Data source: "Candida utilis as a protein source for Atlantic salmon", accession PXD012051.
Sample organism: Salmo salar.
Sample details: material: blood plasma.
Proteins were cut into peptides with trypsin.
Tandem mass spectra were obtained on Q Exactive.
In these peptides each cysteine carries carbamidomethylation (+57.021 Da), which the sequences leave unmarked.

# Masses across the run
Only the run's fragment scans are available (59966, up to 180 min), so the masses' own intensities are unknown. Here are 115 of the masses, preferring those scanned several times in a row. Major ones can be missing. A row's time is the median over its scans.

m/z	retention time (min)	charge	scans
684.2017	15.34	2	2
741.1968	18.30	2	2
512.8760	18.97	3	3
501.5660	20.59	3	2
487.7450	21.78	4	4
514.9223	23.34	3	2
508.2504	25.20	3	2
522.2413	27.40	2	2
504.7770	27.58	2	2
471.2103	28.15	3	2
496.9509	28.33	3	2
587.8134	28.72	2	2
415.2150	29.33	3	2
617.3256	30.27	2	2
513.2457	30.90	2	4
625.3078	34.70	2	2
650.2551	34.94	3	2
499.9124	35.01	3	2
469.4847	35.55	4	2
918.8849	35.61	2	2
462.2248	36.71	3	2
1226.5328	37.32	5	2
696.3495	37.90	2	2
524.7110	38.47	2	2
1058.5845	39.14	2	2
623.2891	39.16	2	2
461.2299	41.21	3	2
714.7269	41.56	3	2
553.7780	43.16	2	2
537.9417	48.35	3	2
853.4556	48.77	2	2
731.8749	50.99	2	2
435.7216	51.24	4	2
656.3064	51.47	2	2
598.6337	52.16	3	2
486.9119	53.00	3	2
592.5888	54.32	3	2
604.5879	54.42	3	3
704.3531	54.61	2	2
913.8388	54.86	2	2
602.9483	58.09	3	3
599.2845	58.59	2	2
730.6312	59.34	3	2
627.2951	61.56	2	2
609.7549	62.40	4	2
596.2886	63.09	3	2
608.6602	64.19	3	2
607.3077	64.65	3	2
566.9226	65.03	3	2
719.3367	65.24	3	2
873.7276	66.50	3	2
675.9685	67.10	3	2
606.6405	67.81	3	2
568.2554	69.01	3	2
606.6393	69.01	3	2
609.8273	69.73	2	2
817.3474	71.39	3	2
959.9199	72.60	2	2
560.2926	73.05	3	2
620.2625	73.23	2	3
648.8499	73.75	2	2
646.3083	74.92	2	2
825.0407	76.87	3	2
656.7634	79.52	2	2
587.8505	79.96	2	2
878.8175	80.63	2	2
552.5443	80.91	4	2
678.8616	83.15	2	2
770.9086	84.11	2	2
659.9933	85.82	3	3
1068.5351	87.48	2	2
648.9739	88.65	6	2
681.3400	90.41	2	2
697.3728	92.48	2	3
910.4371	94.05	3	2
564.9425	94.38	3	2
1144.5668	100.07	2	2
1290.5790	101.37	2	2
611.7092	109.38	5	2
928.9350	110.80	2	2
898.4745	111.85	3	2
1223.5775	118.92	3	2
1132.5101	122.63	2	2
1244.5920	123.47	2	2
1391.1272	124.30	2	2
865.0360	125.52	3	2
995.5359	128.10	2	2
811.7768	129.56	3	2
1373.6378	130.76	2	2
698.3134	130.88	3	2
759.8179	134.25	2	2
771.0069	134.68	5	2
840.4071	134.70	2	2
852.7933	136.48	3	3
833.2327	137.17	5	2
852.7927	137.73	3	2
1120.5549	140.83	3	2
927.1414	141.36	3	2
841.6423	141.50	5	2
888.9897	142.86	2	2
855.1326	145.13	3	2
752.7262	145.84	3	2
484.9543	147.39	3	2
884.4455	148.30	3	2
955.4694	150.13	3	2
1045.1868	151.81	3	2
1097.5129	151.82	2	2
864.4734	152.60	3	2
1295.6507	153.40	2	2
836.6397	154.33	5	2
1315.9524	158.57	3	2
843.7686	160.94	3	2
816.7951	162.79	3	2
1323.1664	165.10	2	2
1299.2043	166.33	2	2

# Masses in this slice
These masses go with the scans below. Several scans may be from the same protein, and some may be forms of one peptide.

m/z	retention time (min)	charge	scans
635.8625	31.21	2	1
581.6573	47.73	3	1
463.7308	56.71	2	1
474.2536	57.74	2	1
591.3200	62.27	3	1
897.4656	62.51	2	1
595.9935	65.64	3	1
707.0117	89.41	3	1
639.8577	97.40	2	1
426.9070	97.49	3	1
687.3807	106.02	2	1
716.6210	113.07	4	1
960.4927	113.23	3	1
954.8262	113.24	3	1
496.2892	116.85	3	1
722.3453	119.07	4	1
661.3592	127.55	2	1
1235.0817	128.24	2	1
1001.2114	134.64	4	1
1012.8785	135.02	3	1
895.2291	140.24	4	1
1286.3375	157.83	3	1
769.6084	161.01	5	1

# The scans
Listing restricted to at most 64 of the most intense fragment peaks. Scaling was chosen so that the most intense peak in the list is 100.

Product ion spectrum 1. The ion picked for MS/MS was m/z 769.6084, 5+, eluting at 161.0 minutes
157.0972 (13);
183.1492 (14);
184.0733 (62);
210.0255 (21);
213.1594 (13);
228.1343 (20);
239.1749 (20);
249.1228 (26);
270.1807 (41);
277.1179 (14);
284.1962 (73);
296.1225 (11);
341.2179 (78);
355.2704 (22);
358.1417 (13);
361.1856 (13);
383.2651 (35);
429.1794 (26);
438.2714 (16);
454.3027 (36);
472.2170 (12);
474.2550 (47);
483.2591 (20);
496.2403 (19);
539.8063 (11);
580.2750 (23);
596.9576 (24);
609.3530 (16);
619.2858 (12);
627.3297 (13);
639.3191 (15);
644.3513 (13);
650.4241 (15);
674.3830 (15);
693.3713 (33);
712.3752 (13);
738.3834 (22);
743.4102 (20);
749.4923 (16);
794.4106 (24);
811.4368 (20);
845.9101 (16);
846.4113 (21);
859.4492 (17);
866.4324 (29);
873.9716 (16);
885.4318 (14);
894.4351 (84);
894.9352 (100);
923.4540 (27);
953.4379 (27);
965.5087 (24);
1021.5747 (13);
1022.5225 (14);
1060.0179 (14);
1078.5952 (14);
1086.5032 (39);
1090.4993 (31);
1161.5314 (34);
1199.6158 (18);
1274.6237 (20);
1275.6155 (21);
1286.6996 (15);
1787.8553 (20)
Candidate: LAVVPEMAPLVQVLVYSMLPSETVIAHSMNFPTEK selected as M+3
Confidence: 0.85
Could also be: LAVVPEMAPVVQLLVYSMLPSETVIAHSMNFPTEK selected as M+3 0.05
Different peptides fit this precursor.
Ions assigned (first sequence): 894.9352: y16 2+ isotope | 894.4351: y16 2+ | 341.2179: LVQ internal | 284.1962: b3 | 474.2550: y4 | 270.1807: AVV internal | 383.2651: b4 | 1161.5314: y10 | 1090.4993: y9 | 953.4379: y8 | 429.1794: PEMA internal | 355.2704: a4 | 846.4113: y15 2+ isotope | 811.4368: b8 | 1787.8553: y16 | 1274.6237: y11 | 845.9101: y15 2+ | 438.2714: PLVQ internal | 650.4241: PLVQVL internal | 639.3191: PEMAPL internal | 885.4318: y16-H2O 2+ | 1060.0179: y19 2+ | 358.1417: PEM internal | 1021.5747: b10 | 627.3297: PSETVI internal

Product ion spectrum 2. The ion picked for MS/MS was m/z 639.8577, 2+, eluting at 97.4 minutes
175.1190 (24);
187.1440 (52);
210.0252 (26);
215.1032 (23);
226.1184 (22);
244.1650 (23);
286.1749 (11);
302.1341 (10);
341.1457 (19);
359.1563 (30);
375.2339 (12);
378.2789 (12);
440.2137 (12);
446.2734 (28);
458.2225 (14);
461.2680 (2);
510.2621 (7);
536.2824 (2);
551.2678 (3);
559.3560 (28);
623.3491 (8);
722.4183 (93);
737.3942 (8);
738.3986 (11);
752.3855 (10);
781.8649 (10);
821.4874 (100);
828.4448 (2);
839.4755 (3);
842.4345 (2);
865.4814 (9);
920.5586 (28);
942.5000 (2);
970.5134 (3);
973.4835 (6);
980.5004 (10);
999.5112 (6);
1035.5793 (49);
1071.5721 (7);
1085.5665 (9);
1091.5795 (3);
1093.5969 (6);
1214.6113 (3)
Candidate: GSVDVVYLALSR
Confidence: 0.99
Ions assigned: 821.4874: y7 | 722.4183: y6 | 1035.5793: y9 | 359.1563: b4 | 446.2734: y4 | 559.3560: y5 | 920.5586: y8 | 175.1190: y1 | 215.1032: VD internal | 226.1184: b3-H2O | 341.1457: b4-H2O | 458.2225: b5 | 440.2137: b5-H2O | 375.2339: y3 | 302.1341: SVD internal

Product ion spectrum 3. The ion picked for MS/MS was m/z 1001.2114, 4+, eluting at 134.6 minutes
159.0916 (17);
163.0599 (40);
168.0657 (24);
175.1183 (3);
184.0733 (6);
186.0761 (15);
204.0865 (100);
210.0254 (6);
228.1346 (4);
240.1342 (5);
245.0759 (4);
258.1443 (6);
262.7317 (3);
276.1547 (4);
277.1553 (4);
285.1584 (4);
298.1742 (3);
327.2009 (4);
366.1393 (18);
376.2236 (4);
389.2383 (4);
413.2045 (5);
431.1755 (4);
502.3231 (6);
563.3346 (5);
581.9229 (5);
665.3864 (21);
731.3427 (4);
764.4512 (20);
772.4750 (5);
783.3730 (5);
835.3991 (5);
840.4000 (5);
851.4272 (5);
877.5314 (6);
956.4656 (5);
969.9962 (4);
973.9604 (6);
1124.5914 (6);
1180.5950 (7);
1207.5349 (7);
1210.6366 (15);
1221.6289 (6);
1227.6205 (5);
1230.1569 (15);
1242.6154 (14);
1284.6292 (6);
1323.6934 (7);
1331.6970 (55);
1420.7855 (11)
Candidate: INVVHFN(HexNAc2Hex7)NTPISDMLVYLLEK selected as M+2
Confidence: 0.90
Ions assigned: 204.0865: ox HexNAc | 1331.6970: Y1 2+ | 168.0657: ox HexNAc-2H2O | 665.3864: y5 | 764.4512: y6 | 366.1393: ox HexHexNAc | 1210.6366: y10 | 1230.1569: Y0 2+ | 186.0761: ox HexNAc-H2O | 1420.7855: y12 | 877.5314: y7 | 502.3231: y4 | 258.1443: y2-H2O | 783.3730: b14-NH3 2+ | 413.2045: PISD internal | 563.3346: b5 | 228.1346: b2 | 376.2236: LVY internal | 277.1553: YL internal | 389.2383: y3 | 327.2009: b3 | 276.1547: y2 | 298.1742: PIS internal

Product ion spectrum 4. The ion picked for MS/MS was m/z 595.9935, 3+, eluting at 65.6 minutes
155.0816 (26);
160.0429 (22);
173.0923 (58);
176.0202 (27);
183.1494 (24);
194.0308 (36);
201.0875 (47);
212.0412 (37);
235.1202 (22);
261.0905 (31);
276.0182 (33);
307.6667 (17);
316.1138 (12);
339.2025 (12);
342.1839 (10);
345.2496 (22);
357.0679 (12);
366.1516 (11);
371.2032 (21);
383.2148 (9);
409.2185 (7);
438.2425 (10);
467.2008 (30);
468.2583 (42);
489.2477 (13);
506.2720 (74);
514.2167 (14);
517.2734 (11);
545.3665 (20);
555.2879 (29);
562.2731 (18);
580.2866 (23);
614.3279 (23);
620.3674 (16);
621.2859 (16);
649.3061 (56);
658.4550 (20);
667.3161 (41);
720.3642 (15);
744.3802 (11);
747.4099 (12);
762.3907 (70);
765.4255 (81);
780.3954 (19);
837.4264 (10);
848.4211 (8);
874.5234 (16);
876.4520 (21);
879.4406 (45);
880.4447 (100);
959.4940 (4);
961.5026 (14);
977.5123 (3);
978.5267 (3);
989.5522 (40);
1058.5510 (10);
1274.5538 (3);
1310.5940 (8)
Candidate: (carb)-GQHTLSLIQPISPHSK
Confidence: 0.85
Ions assigned: 765.4255: y7 | 762.3907: b7-H2O | 649.3061: b6-H2O | 468.2583: y4 | 667.3161: b6 | 989.5522: y9-NH3 | 467.2008: b4 | 555.2879: y5 | 580.2866: b5 | 876.4520: b8-NH3 | 371.2032: y3 | 780.3954: b7 | 562.2731: b5-H2O | 747.4099: y7-H2O | 339.2025: IQP internal | 366.1516: b3 | 438.2425: b8-H2O 2+ | 383.2148: y7 2+

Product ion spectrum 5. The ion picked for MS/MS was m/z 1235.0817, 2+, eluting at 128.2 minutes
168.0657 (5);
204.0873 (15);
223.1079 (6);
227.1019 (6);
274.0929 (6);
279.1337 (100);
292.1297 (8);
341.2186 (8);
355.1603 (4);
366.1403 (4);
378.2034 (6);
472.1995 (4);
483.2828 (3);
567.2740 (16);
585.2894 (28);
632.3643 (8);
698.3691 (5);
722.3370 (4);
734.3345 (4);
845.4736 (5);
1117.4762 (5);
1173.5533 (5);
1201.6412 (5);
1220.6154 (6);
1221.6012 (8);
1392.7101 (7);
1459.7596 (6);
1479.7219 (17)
Candidate: EDINLIVSNTPEAENTGYMVPY
Confidence: 0.60
Ions assigned: 279.1337: y2 | 585.2894: b5 | 567.2740: b5-H2O | 341.2186: INL internal | 378.2034: y3 | 227.1019: PE internal | 698.3691: b6 | 472.1995: b4

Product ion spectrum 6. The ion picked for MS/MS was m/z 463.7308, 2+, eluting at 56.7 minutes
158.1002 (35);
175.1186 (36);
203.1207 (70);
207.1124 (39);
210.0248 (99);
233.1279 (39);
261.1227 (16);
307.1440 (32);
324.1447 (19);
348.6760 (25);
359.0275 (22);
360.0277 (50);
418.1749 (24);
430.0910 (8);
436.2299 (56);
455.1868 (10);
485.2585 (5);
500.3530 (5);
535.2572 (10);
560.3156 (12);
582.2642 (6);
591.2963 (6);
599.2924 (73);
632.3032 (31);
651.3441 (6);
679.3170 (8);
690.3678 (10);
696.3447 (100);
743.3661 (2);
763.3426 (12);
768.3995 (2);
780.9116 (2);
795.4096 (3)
Candidate: MVPYFNR
Confidence: 0.99
Ions assigned: 696.3447: y5 | 599.2924: y4 | 203.1207: a2 | 436.2299: y3 | 233.1279: PY-CO internal | 175.1186: y1 | 348.6760: y5 2+ | 261.1227: PY internal | 679.3170: y5-NH3 | 582.2642: y4-NH3 | 795.4096: y6

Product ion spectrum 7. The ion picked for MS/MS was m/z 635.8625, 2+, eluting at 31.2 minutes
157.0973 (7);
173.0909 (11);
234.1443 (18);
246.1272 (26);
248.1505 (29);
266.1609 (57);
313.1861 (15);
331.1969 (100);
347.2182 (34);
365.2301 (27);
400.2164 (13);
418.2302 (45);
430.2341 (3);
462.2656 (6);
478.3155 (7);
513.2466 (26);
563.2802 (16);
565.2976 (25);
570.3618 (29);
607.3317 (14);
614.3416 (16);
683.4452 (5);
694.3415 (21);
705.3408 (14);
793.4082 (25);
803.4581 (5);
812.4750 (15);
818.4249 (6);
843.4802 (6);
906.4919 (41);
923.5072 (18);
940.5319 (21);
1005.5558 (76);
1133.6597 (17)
Candidate: HKVLVEFSPSK
Confidence: 0.99
Ions assigned: 331.1969: y3 | 1005.5558: y9 | 266.1609: b2 | 418.2302: y4 | 906.4919: y8 | 347.2182: b3-H2O | 248.1505: b2-H2O | 365.2301: b3 | 793.4082: y7 | 565.2976: y5 | 694.3415: y6 | 940.5319: b8 | 234.1443: y2 | 923.5072: b8-NH3 | 1133.6597: y10 | 313.1861: y3-H2O | 400.2164: y4-H2O | 478.3155: b4

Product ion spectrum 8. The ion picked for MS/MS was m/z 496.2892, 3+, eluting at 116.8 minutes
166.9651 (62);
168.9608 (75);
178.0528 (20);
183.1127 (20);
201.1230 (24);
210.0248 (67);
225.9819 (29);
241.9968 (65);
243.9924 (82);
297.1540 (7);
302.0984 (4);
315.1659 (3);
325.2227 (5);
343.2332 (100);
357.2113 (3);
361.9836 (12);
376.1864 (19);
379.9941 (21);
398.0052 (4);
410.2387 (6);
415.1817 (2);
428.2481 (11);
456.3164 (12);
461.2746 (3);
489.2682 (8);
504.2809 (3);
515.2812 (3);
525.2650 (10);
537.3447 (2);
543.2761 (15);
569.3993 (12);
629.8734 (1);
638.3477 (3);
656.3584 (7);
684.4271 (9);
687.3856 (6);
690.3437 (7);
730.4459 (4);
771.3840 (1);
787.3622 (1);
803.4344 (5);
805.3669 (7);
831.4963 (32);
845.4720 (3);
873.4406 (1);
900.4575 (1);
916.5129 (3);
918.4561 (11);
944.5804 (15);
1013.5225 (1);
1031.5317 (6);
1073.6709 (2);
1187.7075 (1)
Candidate: LDADKIFDLLPVK
Confidence: 0.99
Ions assigned: 343.2332: y3 | 831.4963: y7 | 201.1230: a2 | 376.1864: IFD internal | 543.2761: b5 | 944.5804: y8 | 456.3164: y4 | 569.3993: y5 | 918.4561: b8 | 428.2481: ADKI internal | 525.2650: b5-H2O | 684.4271: y6 | 489.2682: IFDL internal | 656.3584: b6 | 1031.5317: b9 | 687.3856: y12 2+ | 803.4344: b7 | 325.2227: y3-H2O | 302.0984: DAD internal | 357.2113: DKI internal | 515.2812: a5 | 315.1659: ADK internal | 638.3477: b6-H2O | 504.2809: DKIF internal | 415.1817: b4 | 629.8734: y11 2+ | 1013.5225: b9-H2O | 1187.7075: y10

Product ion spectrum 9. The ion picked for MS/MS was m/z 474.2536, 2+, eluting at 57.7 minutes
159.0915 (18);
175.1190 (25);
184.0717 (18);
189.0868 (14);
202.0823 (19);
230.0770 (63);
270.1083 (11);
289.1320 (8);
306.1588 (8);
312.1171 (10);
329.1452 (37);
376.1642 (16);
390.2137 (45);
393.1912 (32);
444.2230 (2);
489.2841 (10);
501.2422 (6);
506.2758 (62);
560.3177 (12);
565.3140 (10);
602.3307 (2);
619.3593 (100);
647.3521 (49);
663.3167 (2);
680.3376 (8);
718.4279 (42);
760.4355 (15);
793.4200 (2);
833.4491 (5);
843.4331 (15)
Candidate: NDVLISMR
Confidence: 0.99
Ions assigned: 619.3593: y5 | 230.0770: b2 | 506.2758: y4 | 718.4279: y6 | 329.1452: b3 | 393.1912: y3 | 175.1190: y1 | 202.0823: a2 | 376.1642: y3-NH3 | 312.1171: b3-NH3 | 306.1588: y2 | 289.1320: y2-NH3 | 833.4491: y7 | 602.3307: y5-NH3

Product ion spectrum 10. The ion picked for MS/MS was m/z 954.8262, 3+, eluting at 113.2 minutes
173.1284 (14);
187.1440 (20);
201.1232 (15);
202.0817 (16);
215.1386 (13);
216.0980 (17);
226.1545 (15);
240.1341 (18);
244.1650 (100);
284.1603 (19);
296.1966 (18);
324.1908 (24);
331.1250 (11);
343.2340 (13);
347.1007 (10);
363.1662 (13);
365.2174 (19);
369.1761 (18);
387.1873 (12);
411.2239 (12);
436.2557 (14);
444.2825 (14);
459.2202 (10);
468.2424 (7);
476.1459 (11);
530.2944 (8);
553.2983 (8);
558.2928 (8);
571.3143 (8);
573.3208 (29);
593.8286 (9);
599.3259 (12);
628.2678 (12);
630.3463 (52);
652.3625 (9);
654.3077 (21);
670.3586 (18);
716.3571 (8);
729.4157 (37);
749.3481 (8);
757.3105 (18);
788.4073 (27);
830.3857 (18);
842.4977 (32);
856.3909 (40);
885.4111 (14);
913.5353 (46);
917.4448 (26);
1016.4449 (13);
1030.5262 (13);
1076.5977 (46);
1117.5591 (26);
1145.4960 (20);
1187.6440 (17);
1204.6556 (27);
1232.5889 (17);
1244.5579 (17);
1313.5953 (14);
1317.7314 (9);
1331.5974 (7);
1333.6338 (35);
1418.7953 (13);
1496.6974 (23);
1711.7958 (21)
Candidate: MEKPLACGEEVSITIQYAIVGETVPK
Confidence: 0.99
Ions assigned: 244.1650: y2 | 630.3463: y6 | 1076.5977: y10 | 913.5353: y9 | 729.4157: y7 | 842.4977: y8 | 573.3208: y5 | 1204.6556: y11 | 187.1440: IT-CO internal | 1145.4960: b10 | 670.3586: b6 | 830.3857: b7 | 1244.5579: b11 | 1187.6440: y11-NH3 | 201.1232: SI internal | 226.1545: y2-H2O | 173.1284: SI-CO internal | 444.2825: y4 | 1313.5953: b12-H2O | 215.1386: IT internal | 343.2340: y3 | 1016.4449: b9 | 363.1662: QYA internal | 1418.7953: y13 | 387.1873: VGET internal | 599.3259: b5 | 476.1459: CGEE internal | 347.1007: CGE internal | 1317.7314: y12 | 593.8286: y11-H2O 2+ | 530.2944: y10-NH3 2+ | 1331.5974: b12

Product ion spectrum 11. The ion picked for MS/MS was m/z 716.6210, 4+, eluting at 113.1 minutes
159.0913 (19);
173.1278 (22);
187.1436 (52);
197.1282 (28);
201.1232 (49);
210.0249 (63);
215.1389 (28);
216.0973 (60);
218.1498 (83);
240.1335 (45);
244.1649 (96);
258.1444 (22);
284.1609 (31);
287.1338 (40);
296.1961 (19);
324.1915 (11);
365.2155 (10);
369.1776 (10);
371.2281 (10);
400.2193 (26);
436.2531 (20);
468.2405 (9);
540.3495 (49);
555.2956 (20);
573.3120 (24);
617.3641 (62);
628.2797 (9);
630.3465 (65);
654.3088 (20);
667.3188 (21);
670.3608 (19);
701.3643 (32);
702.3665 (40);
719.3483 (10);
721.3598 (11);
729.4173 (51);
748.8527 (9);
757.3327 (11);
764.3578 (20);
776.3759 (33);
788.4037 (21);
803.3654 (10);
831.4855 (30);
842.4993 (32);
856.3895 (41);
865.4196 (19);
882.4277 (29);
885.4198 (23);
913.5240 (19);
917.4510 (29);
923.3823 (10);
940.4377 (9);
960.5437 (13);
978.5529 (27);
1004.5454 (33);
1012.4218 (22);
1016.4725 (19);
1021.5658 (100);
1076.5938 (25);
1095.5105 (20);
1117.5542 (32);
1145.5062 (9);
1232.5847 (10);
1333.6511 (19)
Candidate: MEKPLACGEEVSITIQYAIVGETVPK selected as M+1
Confidence: 0.90
Ions assigned: 244.1649: y2 | 630.3465: y6 | 729.4173: y7 | 842.4993: y8 | 1076.5938: y10 | 885.4198: b16-NH3 2+ | 764.3578: b14-H2O 2+ | 913.5240: y9 | 670.3608: b6 | 1016.4725: b9 | 365.2155: y7 2+ | 628.2797: PLACGE internal | 1145.5062: b10

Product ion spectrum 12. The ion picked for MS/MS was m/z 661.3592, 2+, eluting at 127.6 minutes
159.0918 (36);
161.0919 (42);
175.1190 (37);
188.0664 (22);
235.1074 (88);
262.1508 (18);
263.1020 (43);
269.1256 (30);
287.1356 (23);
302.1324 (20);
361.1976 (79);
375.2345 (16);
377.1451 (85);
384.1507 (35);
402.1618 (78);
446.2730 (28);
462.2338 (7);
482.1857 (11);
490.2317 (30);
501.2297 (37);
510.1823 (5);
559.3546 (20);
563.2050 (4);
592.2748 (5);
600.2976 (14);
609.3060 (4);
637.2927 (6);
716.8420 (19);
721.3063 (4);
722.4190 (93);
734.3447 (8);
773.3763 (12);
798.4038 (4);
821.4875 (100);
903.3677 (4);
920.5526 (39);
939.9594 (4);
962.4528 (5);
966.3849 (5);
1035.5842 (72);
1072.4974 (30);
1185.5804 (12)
Compared with scan 2, the neutral mass is about 43.00 Da heavier. Recurring here: that scan's y1, y3, y4, y5, y6, y7, y8 and y9. Moved by the same mass: that scan's b4 to 402.1618, b5 to 501.2297.
Candidate: (carb)-GSVDVVYLALSR
Confidence: 0.85
Ions assigned: 821.4875: y7 | 722.4190: y6 | 402.1618: b4 | 1035.5842: y9 | 920.5526: y8 | 175.1190: y1 | 501.2297: b5 | 384.1507: b4-H2O | 269.1256: b3-H2O | 446.2730: y4 | 287.1356: b3 | 188.0664: b2 | 302.1324: SVD internal | 559.3546: y5 | 262.1508: y2 | 375.2345: y3 | 600.2976: b6

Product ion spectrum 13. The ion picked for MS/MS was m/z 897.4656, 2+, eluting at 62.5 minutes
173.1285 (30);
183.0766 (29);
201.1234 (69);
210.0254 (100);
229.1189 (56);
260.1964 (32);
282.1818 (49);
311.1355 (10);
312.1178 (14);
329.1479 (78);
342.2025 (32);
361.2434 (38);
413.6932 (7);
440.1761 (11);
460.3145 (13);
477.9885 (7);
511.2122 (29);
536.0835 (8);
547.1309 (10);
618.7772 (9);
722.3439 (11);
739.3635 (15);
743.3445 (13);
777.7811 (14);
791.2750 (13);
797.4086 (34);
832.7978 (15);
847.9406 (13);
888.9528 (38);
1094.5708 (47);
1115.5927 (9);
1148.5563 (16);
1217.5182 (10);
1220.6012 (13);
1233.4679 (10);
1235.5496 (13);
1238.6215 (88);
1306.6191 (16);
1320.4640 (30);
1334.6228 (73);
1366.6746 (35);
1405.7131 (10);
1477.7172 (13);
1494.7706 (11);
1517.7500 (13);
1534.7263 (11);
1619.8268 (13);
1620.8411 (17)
Candidate: VTVQQGSPVTEGEVTLK + a sodium ion in place of a proton (+21.982 Da) (site open)
Confidence: 0.90
Ions assigned: 1238.6215: y12 | 1334.6228: b13 | 201.1234: b2 | 229.1189: EV internal | 282.1818: b3-H2O | 1094.5708: y10 | 888.9528: prec-NH3 2+ | 361.2434: y3 | 1366.6746: y13 | 797.4086: b8 | 260.1964: y2 | 173.1285: a2 | 1306.6191: a13 | 1148.5563: b11 | 739.3635: y14-NH3 2+ | 1477.7172: y14-NH3 | 460.3145: y4 | 1220.6012: y12-H2O | 847.9406: y16 2+ | 1534.7263: b15

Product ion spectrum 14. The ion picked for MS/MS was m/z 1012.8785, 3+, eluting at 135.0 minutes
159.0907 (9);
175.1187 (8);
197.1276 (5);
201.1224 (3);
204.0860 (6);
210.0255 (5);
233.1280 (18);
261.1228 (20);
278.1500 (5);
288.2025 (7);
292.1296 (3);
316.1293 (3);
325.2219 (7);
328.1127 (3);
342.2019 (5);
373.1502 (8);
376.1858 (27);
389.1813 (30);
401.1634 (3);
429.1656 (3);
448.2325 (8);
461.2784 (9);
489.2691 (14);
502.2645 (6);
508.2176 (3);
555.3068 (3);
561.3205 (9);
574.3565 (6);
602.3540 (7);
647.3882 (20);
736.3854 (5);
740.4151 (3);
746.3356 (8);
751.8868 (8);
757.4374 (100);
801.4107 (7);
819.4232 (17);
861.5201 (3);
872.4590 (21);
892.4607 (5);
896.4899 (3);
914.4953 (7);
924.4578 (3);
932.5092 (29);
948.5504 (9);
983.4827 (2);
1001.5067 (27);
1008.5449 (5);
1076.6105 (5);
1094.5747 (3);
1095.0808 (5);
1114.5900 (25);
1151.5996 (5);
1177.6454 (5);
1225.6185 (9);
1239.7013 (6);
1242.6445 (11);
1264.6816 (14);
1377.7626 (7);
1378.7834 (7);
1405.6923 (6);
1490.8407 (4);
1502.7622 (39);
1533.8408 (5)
Candidate: IFDLLPVKETTYIPYQLEDPVLCLR selected as M+1
Confidence: 0.99
Ions assigned: 757.4374: y6 | 1502.7622: y12 | 389.1813: PYQ internal | 1001.5067: y8 | 376.1858: b3 | 1114.5900: y9 | 872.4590: y7 | 261.1228: PY internal | 233.1280: PY-CO internal | 489.2691: b4 | 1242.6445: y10 | 561.3205: y4 | 461.2784: a4 | 1225.6185: y10-NH3 | 175.1187: y1 | 746.3356: PYQLED internal | 448.2325: y3 | 751.8868: y12 2+ | 602.3540: b5 | 288.2025: y2 | 325.2219: PVK internal | 502.2645: IPYQ internal | 1239.7013: b11-H2O | 574.3565: a5 | 197.1276: PV internal | 1533.8408: b13 | 342.2019: DLL internal | 292.1296: YQ internal | 740.4151: y6-NH3

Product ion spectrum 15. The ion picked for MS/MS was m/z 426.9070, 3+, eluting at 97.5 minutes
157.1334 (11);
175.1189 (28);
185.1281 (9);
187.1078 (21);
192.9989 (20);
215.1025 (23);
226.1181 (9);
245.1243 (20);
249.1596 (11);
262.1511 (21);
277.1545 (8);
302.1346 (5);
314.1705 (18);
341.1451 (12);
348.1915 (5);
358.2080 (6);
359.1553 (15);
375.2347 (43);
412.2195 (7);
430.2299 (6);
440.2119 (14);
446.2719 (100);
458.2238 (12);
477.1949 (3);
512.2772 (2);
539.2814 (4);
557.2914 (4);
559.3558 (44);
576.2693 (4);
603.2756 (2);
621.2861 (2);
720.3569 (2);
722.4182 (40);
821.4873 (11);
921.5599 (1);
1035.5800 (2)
Same neutral mass as scan 2, at another charge and at about the same time. Recurring here: scan 2's b5, y1, y3, y4, y5, y6, y7 and y9.
Candidate: GSVDVVYLALSR
Confidence: 0.99
Ions assigned: 446.2719: y4 | 559.3558: y5 | 375.2347: y3 | 722.4182: y6 | 175.1189: y1 | 215.1025: VD internal | 262.1511: y2 | 187.1078: SV internal | 245.1243: y2-NH3 | 314.1705: VDV internal | 359.1553: b4 | 440.2119: b5-H2O | 341.1451: b4-H2O | 458.2238: b5 | 157.1334: LA-CO internal | 249.1596: YL-CO internal | 821.4873: y7 | 185.1281: LA internal | 226.1181: b3-H2O | 277.1545: YL internal | 358.2080: y3-NH3 | 430.2299: a5 | 302.1346: SVD internal | 348.1915: YLA internal | 539.2814: b6-H2O | 557.2914: b6 | 1035.5800: y9 | 720.3569: b7

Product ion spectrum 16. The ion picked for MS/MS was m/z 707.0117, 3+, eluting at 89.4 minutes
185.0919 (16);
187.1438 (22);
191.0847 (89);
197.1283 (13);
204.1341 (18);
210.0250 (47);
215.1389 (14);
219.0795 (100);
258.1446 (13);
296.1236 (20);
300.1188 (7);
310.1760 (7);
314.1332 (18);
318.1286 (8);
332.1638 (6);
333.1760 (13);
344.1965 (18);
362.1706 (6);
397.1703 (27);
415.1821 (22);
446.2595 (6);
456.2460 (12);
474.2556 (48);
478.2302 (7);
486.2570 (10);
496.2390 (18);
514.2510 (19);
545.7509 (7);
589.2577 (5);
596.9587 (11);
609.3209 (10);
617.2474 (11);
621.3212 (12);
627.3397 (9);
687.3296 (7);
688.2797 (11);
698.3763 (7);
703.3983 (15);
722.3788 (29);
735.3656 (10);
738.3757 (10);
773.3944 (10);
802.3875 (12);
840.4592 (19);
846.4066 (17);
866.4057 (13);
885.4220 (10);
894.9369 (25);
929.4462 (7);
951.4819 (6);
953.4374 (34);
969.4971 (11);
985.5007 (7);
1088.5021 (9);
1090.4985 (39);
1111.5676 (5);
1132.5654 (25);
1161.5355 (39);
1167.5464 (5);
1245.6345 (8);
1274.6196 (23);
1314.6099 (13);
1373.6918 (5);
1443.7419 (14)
Candidate: SMLPSETVIAHSMNFPTEK
Confidence: 0.99
Ions assigned: 219.0795: b2 | 191.0847: a2 | 474.2556: y4 | 1161.5355: y10 | 1090.4985: y9 | 953.4374: y8 | 1274.6196: y11 | 415.1821: PSET internal | 296.1236: PSE-H2O internal | 514.2510: PSETV internal | 314.1332: PSE internal | 185.0919: PS internal | 866.4057: y7 | 258.1446: y2-H2O | 456.2460: y4-H2O | 802.3875: y14 2+ | 621.3212: y5 | 885.4220: y16-H2O 2+ | 735.3656: y6 | 318.1286: SET internal | 300.1188: SET-H2O internal | 545.7509: y9 2+ | 332.1638: b3 | 1373.6918: y12

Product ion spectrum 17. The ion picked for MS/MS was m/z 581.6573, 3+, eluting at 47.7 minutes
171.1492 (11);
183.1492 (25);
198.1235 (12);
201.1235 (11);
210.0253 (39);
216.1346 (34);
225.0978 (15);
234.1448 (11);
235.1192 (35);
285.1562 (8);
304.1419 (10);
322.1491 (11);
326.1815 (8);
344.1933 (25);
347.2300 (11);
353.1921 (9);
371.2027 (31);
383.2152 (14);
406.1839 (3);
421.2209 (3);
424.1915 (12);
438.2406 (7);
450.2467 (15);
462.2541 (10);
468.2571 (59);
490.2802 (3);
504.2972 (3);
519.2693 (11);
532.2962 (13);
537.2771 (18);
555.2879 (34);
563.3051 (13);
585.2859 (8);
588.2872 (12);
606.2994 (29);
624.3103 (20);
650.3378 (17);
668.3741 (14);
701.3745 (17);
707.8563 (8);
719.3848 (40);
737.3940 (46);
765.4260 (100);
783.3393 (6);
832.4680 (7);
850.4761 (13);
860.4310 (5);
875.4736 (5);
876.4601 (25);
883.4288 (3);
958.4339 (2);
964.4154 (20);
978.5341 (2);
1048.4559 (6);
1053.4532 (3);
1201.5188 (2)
Compared with scan 4, the neutral mass is about 43.01 Da lighter. The peaks in common include scan 4's y3, y4, y5, y7 and y7 2+. Shifted by that mass: that scan's b4 to 424.1915, b5 to 537.2771, b6 to 624.3103, b7 to 737.3940.
Candidate: GQHTLSLIQPISPHSK
Confidence: 0.99
Ions assigned: 765.4260: y7 | 468.2571: y4 | 737.3940: b7 | 719.3848: b7-H2O | 235.1192: PH internal | 555.2879: y5 | 216.1346: y2-H2O | 371.2027: y3 | 606.2994: b6-H2O | 876.4601: y8-NH3 | 624.3103: b6 | 537.2771: b5 | 450.2467: y4-H2O | 225.0978: HS internal | 383.2152: y7 2+ | 668.3741: y6 | 850.4761: b8 | 424.1915: b4 | 519.2693: b5-H2O | 201.1235: LS internal | 234.1448: y2 | 322.1491: SPH internal | 304.1419: b6-NH3 2+ | 353.1921: y3-H2O | 832.4680: b8-H2O | 438.2406: y8-H2O 2+ | 875.4736: y8-H2O | 406.1839: b4-H2O | 978.5341: b9

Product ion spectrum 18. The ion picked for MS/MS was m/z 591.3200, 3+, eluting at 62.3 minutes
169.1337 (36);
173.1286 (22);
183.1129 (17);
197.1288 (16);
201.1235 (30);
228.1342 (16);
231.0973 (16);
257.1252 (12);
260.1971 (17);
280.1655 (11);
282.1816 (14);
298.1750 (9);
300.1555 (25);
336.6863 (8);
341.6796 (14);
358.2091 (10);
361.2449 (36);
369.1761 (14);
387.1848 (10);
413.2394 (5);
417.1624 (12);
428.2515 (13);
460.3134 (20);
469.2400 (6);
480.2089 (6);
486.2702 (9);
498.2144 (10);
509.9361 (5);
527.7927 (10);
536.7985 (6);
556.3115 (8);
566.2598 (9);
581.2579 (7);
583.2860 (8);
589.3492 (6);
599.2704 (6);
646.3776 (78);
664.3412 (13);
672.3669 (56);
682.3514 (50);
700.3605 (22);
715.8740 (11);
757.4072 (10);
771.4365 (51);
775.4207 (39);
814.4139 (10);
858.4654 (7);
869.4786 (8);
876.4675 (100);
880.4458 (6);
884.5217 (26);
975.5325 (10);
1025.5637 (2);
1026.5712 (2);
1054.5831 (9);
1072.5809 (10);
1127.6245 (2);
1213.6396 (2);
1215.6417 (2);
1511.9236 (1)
Against scan 13, the neutral mass is about 21.98 Da lighter. Recurring here: that scan's b2, y2, y3 and y4. Shifted by that mass: that scan's y10 to 1072.5809.
Candidate: VTVQQGSPVTEGEVTLK
Confidence: 0.99
Ions assigned: 876.4675: y8 | 646.3776: y6 | 672.3669: a7 | 682.3514: b7-H2O | 775.4207: y7 | 169.1337: PV-CO internal | 361.2449: y3 | 201.1235: b2 | 173.1286: a2 | 700.3605: b7 | 460.3134: y4 | 260.1971: y2 | 183.1129: b2-H2O | 228.1342: VQ internal | 197.1288: PV internal | 231.0973: TE internal | 282.1816: b3-H2O | 428.2515: b4 | 664.3412: y13-NH3 2+ | 417.1624: TEGE internal | 257.1252: QQ internal | 280.1655: PVT-H2O internal | 387.1848: VTEG internal | 757.4072: y7-H2O | 1072.5809: y10 | 527.7927: y10-H2O 2+ | 975.5325: y9 | 298.1750: PVT internal | 1054.5831: y10-H2O | 556.3115: b5 | 858.4654: y8-H2O | 536.7985: y10 2+

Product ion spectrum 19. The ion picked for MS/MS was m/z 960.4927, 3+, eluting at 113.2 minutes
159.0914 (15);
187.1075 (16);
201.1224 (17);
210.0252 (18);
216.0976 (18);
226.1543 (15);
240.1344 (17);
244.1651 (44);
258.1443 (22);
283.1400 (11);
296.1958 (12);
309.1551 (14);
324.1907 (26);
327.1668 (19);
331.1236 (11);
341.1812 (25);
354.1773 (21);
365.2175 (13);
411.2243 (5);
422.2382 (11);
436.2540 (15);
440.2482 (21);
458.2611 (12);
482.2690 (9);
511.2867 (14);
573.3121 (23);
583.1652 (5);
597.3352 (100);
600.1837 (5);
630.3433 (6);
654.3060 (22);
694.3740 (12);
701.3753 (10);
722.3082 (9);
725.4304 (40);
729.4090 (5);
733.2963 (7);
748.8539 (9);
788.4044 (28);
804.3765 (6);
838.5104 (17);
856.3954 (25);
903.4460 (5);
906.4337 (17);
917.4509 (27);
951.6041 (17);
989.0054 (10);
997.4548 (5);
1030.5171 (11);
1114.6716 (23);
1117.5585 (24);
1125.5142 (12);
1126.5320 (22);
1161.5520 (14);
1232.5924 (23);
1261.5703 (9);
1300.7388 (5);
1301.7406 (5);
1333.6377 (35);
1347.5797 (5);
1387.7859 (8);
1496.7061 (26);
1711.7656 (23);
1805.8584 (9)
Candidate: M(ox)EKPLACGEEVSITIQYAIVGETVPK selected as M+1
Confidence: 0.45
Could also be: MEKP(ox)LACGEEVSITIQYAIVGETVPK selected as M+1 0.05
The doubt is over which residue is modified.
Ions assigned (first sequence): 244.1651: y2 | 341.1812: b3-CH4SO | 226.1543: y2-H2O | 365.2175: y7 2+ | 701.3753: y13-NH3 2+ | 630.3433: y6 | 729.4090: y7 | 1347.5797: b12

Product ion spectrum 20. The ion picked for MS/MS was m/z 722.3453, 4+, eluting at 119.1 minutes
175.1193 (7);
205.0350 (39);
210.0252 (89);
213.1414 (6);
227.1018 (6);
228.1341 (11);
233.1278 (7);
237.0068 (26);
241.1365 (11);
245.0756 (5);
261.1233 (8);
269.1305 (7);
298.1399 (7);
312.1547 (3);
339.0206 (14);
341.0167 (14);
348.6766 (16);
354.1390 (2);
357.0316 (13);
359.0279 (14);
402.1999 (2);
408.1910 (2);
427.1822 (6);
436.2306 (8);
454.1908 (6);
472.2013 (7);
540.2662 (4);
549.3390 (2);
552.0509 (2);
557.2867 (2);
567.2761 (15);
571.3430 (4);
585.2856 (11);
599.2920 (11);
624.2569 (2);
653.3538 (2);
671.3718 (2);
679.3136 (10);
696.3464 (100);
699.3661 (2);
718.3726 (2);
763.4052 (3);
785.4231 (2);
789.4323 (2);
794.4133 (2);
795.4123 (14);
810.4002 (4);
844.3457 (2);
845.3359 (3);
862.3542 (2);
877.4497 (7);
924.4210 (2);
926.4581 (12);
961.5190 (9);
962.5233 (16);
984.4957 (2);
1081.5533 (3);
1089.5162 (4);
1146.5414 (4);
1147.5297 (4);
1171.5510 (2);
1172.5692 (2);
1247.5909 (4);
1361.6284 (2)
Compared with scan 6, this peptide measures about 1959.91 Da heavier. The peaks in common include that scan's y1, y3, y4, y5, y5 2+ and y6.
Candidate: EDINLIVSNTPEAENTGYMVPYFNR
Confidence: 0.99
Ions assigned: 696.3464: y5 | 348.6766: y5 2+ | 567.2761: b5-H2O | 795.4123: y6 | 926.4581: y7 | 585.2856: b5 | 599.2920: y4 | 679.3136: y5-NH3 | 436.2306: y3 | 175.1193: y1 | 298.1399: PEA internal | 472.2013: b4 | 427.1822: PEAE internal | 454.1908: b4-H2O | 245.0756: b2 | 1146.5414: y9 | 1089.5162: y8 | 1247.5909: y10 | 1081.5533: b10-H2O | 402.1999: VSNT internal | 408.1910: PYF internal | 1361.6284: y11

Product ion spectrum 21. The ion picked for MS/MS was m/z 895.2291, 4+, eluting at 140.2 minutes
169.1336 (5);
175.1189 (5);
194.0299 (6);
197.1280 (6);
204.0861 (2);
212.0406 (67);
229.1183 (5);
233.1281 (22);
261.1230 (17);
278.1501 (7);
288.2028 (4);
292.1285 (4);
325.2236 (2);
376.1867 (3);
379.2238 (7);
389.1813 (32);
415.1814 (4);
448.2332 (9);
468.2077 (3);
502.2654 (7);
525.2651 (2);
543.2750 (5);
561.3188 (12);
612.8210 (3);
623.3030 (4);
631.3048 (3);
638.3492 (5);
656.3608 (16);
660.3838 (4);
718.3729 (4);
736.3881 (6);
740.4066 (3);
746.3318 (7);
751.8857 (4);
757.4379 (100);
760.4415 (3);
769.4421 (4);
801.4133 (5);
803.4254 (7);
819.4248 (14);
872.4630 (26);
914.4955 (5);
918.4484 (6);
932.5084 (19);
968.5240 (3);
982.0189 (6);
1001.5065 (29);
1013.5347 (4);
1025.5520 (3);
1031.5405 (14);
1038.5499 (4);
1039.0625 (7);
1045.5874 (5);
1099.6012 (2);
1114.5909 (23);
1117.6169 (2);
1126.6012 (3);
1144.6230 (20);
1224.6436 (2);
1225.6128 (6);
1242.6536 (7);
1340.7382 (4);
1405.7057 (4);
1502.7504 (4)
Against scan 8, the neutral mass is about 2091.04 Da heavier. The peaks in common include scan 8's b4, b5, b6, b7, b8 and b9.
Candidate: LDADKIFDLLPVKETTYIPYQLEDPVLCLR
Confidence: 0.99
Ions assigned: 757.4379: y6 | 389.1813: PYQ internal | 1001.5065: y8 | 872.4630: y7 | 1114.5909: y9 | 233.1281: PY-CO internal | 1144.6230: b10 | 261.1230: PY internal | 656.3608: b6 | 1031.5405: b9 | 561.3188: y4 | 448.2332: y3 | 803.4254: b7 | 502.2654: IPYQ internal | 1242.6536: y10 | 746.3318: PYQLED internal | 379.2238: y6 2+ | 918.4484: b8 | 1225.6128: y10-NH3 | 197.1280: PV internal | 982.0189: b17 2+ | 175.1189: y1 | 638.3492: b6-H2O | 169.1336: PV-CO internal | 229.1183: b2 | 543.2750: b5 | 751.8857: y12 2+ | 292.1285: YQ internal | 1340.7382: b12 | 660.3838: y5 | 1502.7504: y12 | 288.2028: y2 | 1013.5347: b9-H2O | 1405.7057: y11 | 415.1814: b4 | 740.4066: y6-NH3 | 1126.6012: b10-H2O | 376.1867: IFD internal | 612.8210: b11-NH3 2+ | 631.3048: PYQLE internal | 325.2236: PVK internal | 525.2651: b5-H2O | 1224.6436: b11-NH3

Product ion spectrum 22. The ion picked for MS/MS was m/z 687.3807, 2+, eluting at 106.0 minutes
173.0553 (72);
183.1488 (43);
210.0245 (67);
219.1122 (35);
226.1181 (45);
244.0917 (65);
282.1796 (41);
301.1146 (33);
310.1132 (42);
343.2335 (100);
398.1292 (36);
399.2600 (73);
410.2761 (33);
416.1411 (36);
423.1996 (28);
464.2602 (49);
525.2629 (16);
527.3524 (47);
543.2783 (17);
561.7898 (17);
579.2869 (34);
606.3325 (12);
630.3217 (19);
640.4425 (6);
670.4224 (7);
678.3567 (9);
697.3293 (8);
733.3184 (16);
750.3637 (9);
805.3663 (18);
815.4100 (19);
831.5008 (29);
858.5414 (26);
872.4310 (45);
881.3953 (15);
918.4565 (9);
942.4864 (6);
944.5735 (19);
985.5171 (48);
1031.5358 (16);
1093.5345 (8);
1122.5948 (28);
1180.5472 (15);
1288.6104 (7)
Relative to scan 8, the neutral mass is about 113.10 Da lighter. The peaks in common include that scan's y3, y7 and y8. Shifted by that mass: scan 8's b8 to 805.3663 (b7 here).
Candidate: DADKIFDLLPVK
Confidence: 0.60
Ions assigned: 343.2335: y3 | 831.5008: y7 | 944.5735: y8 | 805.3663: b7 | 543.2783: b5 | 525.2629: b5-H2O | 1031.5358: b9 | 918.4565: b8

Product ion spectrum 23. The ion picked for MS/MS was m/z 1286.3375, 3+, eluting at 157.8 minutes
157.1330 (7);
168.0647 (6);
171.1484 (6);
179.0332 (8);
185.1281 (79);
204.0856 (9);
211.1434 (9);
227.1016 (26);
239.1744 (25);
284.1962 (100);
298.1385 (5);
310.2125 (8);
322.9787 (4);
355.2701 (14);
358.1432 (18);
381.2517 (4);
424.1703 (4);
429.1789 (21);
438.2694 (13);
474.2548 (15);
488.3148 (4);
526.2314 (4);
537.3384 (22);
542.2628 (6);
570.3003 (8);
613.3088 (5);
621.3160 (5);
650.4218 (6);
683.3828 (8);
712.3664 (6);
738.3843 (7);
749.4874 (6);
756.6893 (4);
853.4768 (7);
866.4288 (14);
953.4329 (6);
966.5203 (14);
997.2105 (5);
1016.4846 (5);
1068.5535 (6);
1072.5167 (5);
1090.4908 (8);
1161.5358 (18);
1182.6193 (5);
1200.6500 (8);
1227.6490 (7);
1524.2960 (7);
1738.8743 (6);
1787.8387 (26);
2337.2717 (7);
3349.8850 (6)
Compared with scan 16, this peptide measures about 1737.98 Da heavier. Recurring here: scan 16's y4, y5, y8, y9 and y10.
Candidate: LAVVPEM(ox)APVVQLLVYSMLPSETVIAHSMNFPTEK
Confidence: 0.80
Could also be: LAVVPEM(ox)APLVQVLVYSMLPSETVIAHSMNFPTEK 0.10
Different peptides fit this precursor.
Ions assigned (first sequence): 284.1962: b3 | 185.1281: b2 | 1787.8387: y16 | 227.1016: PE internal | 537.3384: PVVQL internal | 1161.5358: y10 | 474.2548: y4 | 211.1434: LP internal | 1090.4908: y9 | 157.1330: a2 | 738.3843: b7-H2O | 953.4329: y8 | 650.4218: PVVQLL internal | 621.3160: y5 | 1016.4846: y18 2+

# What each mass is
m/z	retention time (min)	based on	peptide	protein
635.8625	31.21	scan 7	HKVLVEFSPSK	Alpha-2-macroglobulin isoform X2 (A0ABM3FAW6)
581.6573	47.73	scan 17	GQHTLSLIQPISPHSK	Alpha-2-macroglobulin isoform X2 (A0ABM3FAW6)
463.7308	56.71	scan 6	MVPYFNR	Alpha-2-macroglobulin isoform X2 (A0ABM3FAW6)
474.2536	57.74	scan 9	NDVLISMR	Alpha-2-macroglobulin isoform X2 (A0ABM3FAW6)
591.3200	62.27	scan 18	VTVQQGSPVTEGEVTLK	Alpha-2-macroglobulin isoform X2 (A0ABM3FAW6)
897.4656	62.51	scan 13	VTVQQGSPVTEGEVTLK with a sodium ion in place of a proton (+21.982 Da) (unlocalised)	Alpha-2-macroglobulin isoform X2 (A0ABM3FAW6)
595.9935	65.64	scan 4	(carb)-GQHTLSLIQPISPHSK	Alpha-2-macroglobulin isoform X2 (A0ABM3FAW6)
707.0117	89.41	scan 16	SMLPSETVIAHSMNFPTEK	Alpha-2-macroglobulin isoform X2 (A0ABM3FAW6)
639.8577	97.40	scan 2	GSVDVVYLALSR	Alpha-2-macroglobulin isoform X2 (A0ABM3FAW6)
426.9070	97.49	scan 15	GSVDVVYLALSR	Alpha-2-macroglobulin isoform X2 (A0ABM3FAW6)
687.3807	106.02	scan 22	DADKIFDLLPVK (uncertain)	Alpha-2-macroglobulin isoform X2 (A0ABM3FAW6), if the peptide is right
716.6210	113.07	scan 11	MEKPLACGEEVSITIQYAIVGETVPK selected as M+1	Alpha-2-macroglobulin isoform X2 (A0ABM3FAW6)
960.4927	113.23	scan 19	M(ox)EKPLACGEEVSITIQYAIVGETVPK selected as M+1 (only a guess)	Alpha-2-macroglobulin isoform X2 (A0ABM3FAW6), if the peptide is right
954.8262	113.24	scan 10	MEKPLACGEEVSITIQYAIVGETVPK	Alpha-2-macroglobulin isoform X2 (A0ABM3FAW6)
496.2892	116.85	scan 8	LDADKIFDLLPVK	Alpha-2-macroglobulin isoform X2 (A0ABM3FAW6)
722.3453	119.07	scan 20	EDINLIVSNTPEAENTGYMVPYFNR	Alpha-2-macroglobulin isoform X2 (A0ABM3FAW6)
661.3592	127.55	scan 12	(carb)-GSVDVVYLALSR	Alpha-2-macroglobulin isoform X2 (A0ABM3FAW6)
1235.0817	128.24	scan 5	EDINLIVSNTPEAENTGYMVPY (uncertain)	Alpha-2-macroglobulin isoform X2 (A0ABM3FAW6), if the peptide is right
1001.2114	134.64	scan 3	INVVHFN(HexNAc2Hex7)NTPISDMLVYLLEK selected as M+2	Alpha-2-macroglobulin isoform X2 (A0ABM3FAW6)
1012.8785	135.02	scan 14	IFDLLPVKETTYIPYQLEDPVLCLR selected as M+1	Alpha-2-macroglobulin isoform X2 (A0ABM3FAW6)
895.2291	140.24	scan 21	LDADKIFDLLPVKETTYIPYQLEDPVLCLR	Alpha-2-macroglobulin isoform X2 (A0ABM3FAW6)
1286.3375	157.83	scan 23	LAVVPEM(ox)APVVQLLVYSMLPSETVIAHSMNFPTEK (uncertain)	-
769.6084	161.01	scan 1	LAVVPEMAPLVQVLVYSMLPSETVIAHSMNFPTEK selected as M+3	Alpha-2-macroglobulin isoform X2 (A0ABM3FAW6)

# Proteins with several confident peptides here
- Scans 1, 2, 3, 4, 6, 7, 8, 9, 10, 11, 12, 13, 14, 15, 16, 17, 18, 20 and 21: 14 peptides of Alpha-2-macroglobulin isoform X2 (LOC106612536, A0ABM3FAW6). These scans cover residues 271-278, 378-398, 429-469, 479-516, 527-578, 582-592 and 629-658 of its 1463 residues. Scans 5, 19 and 22 may belong here too.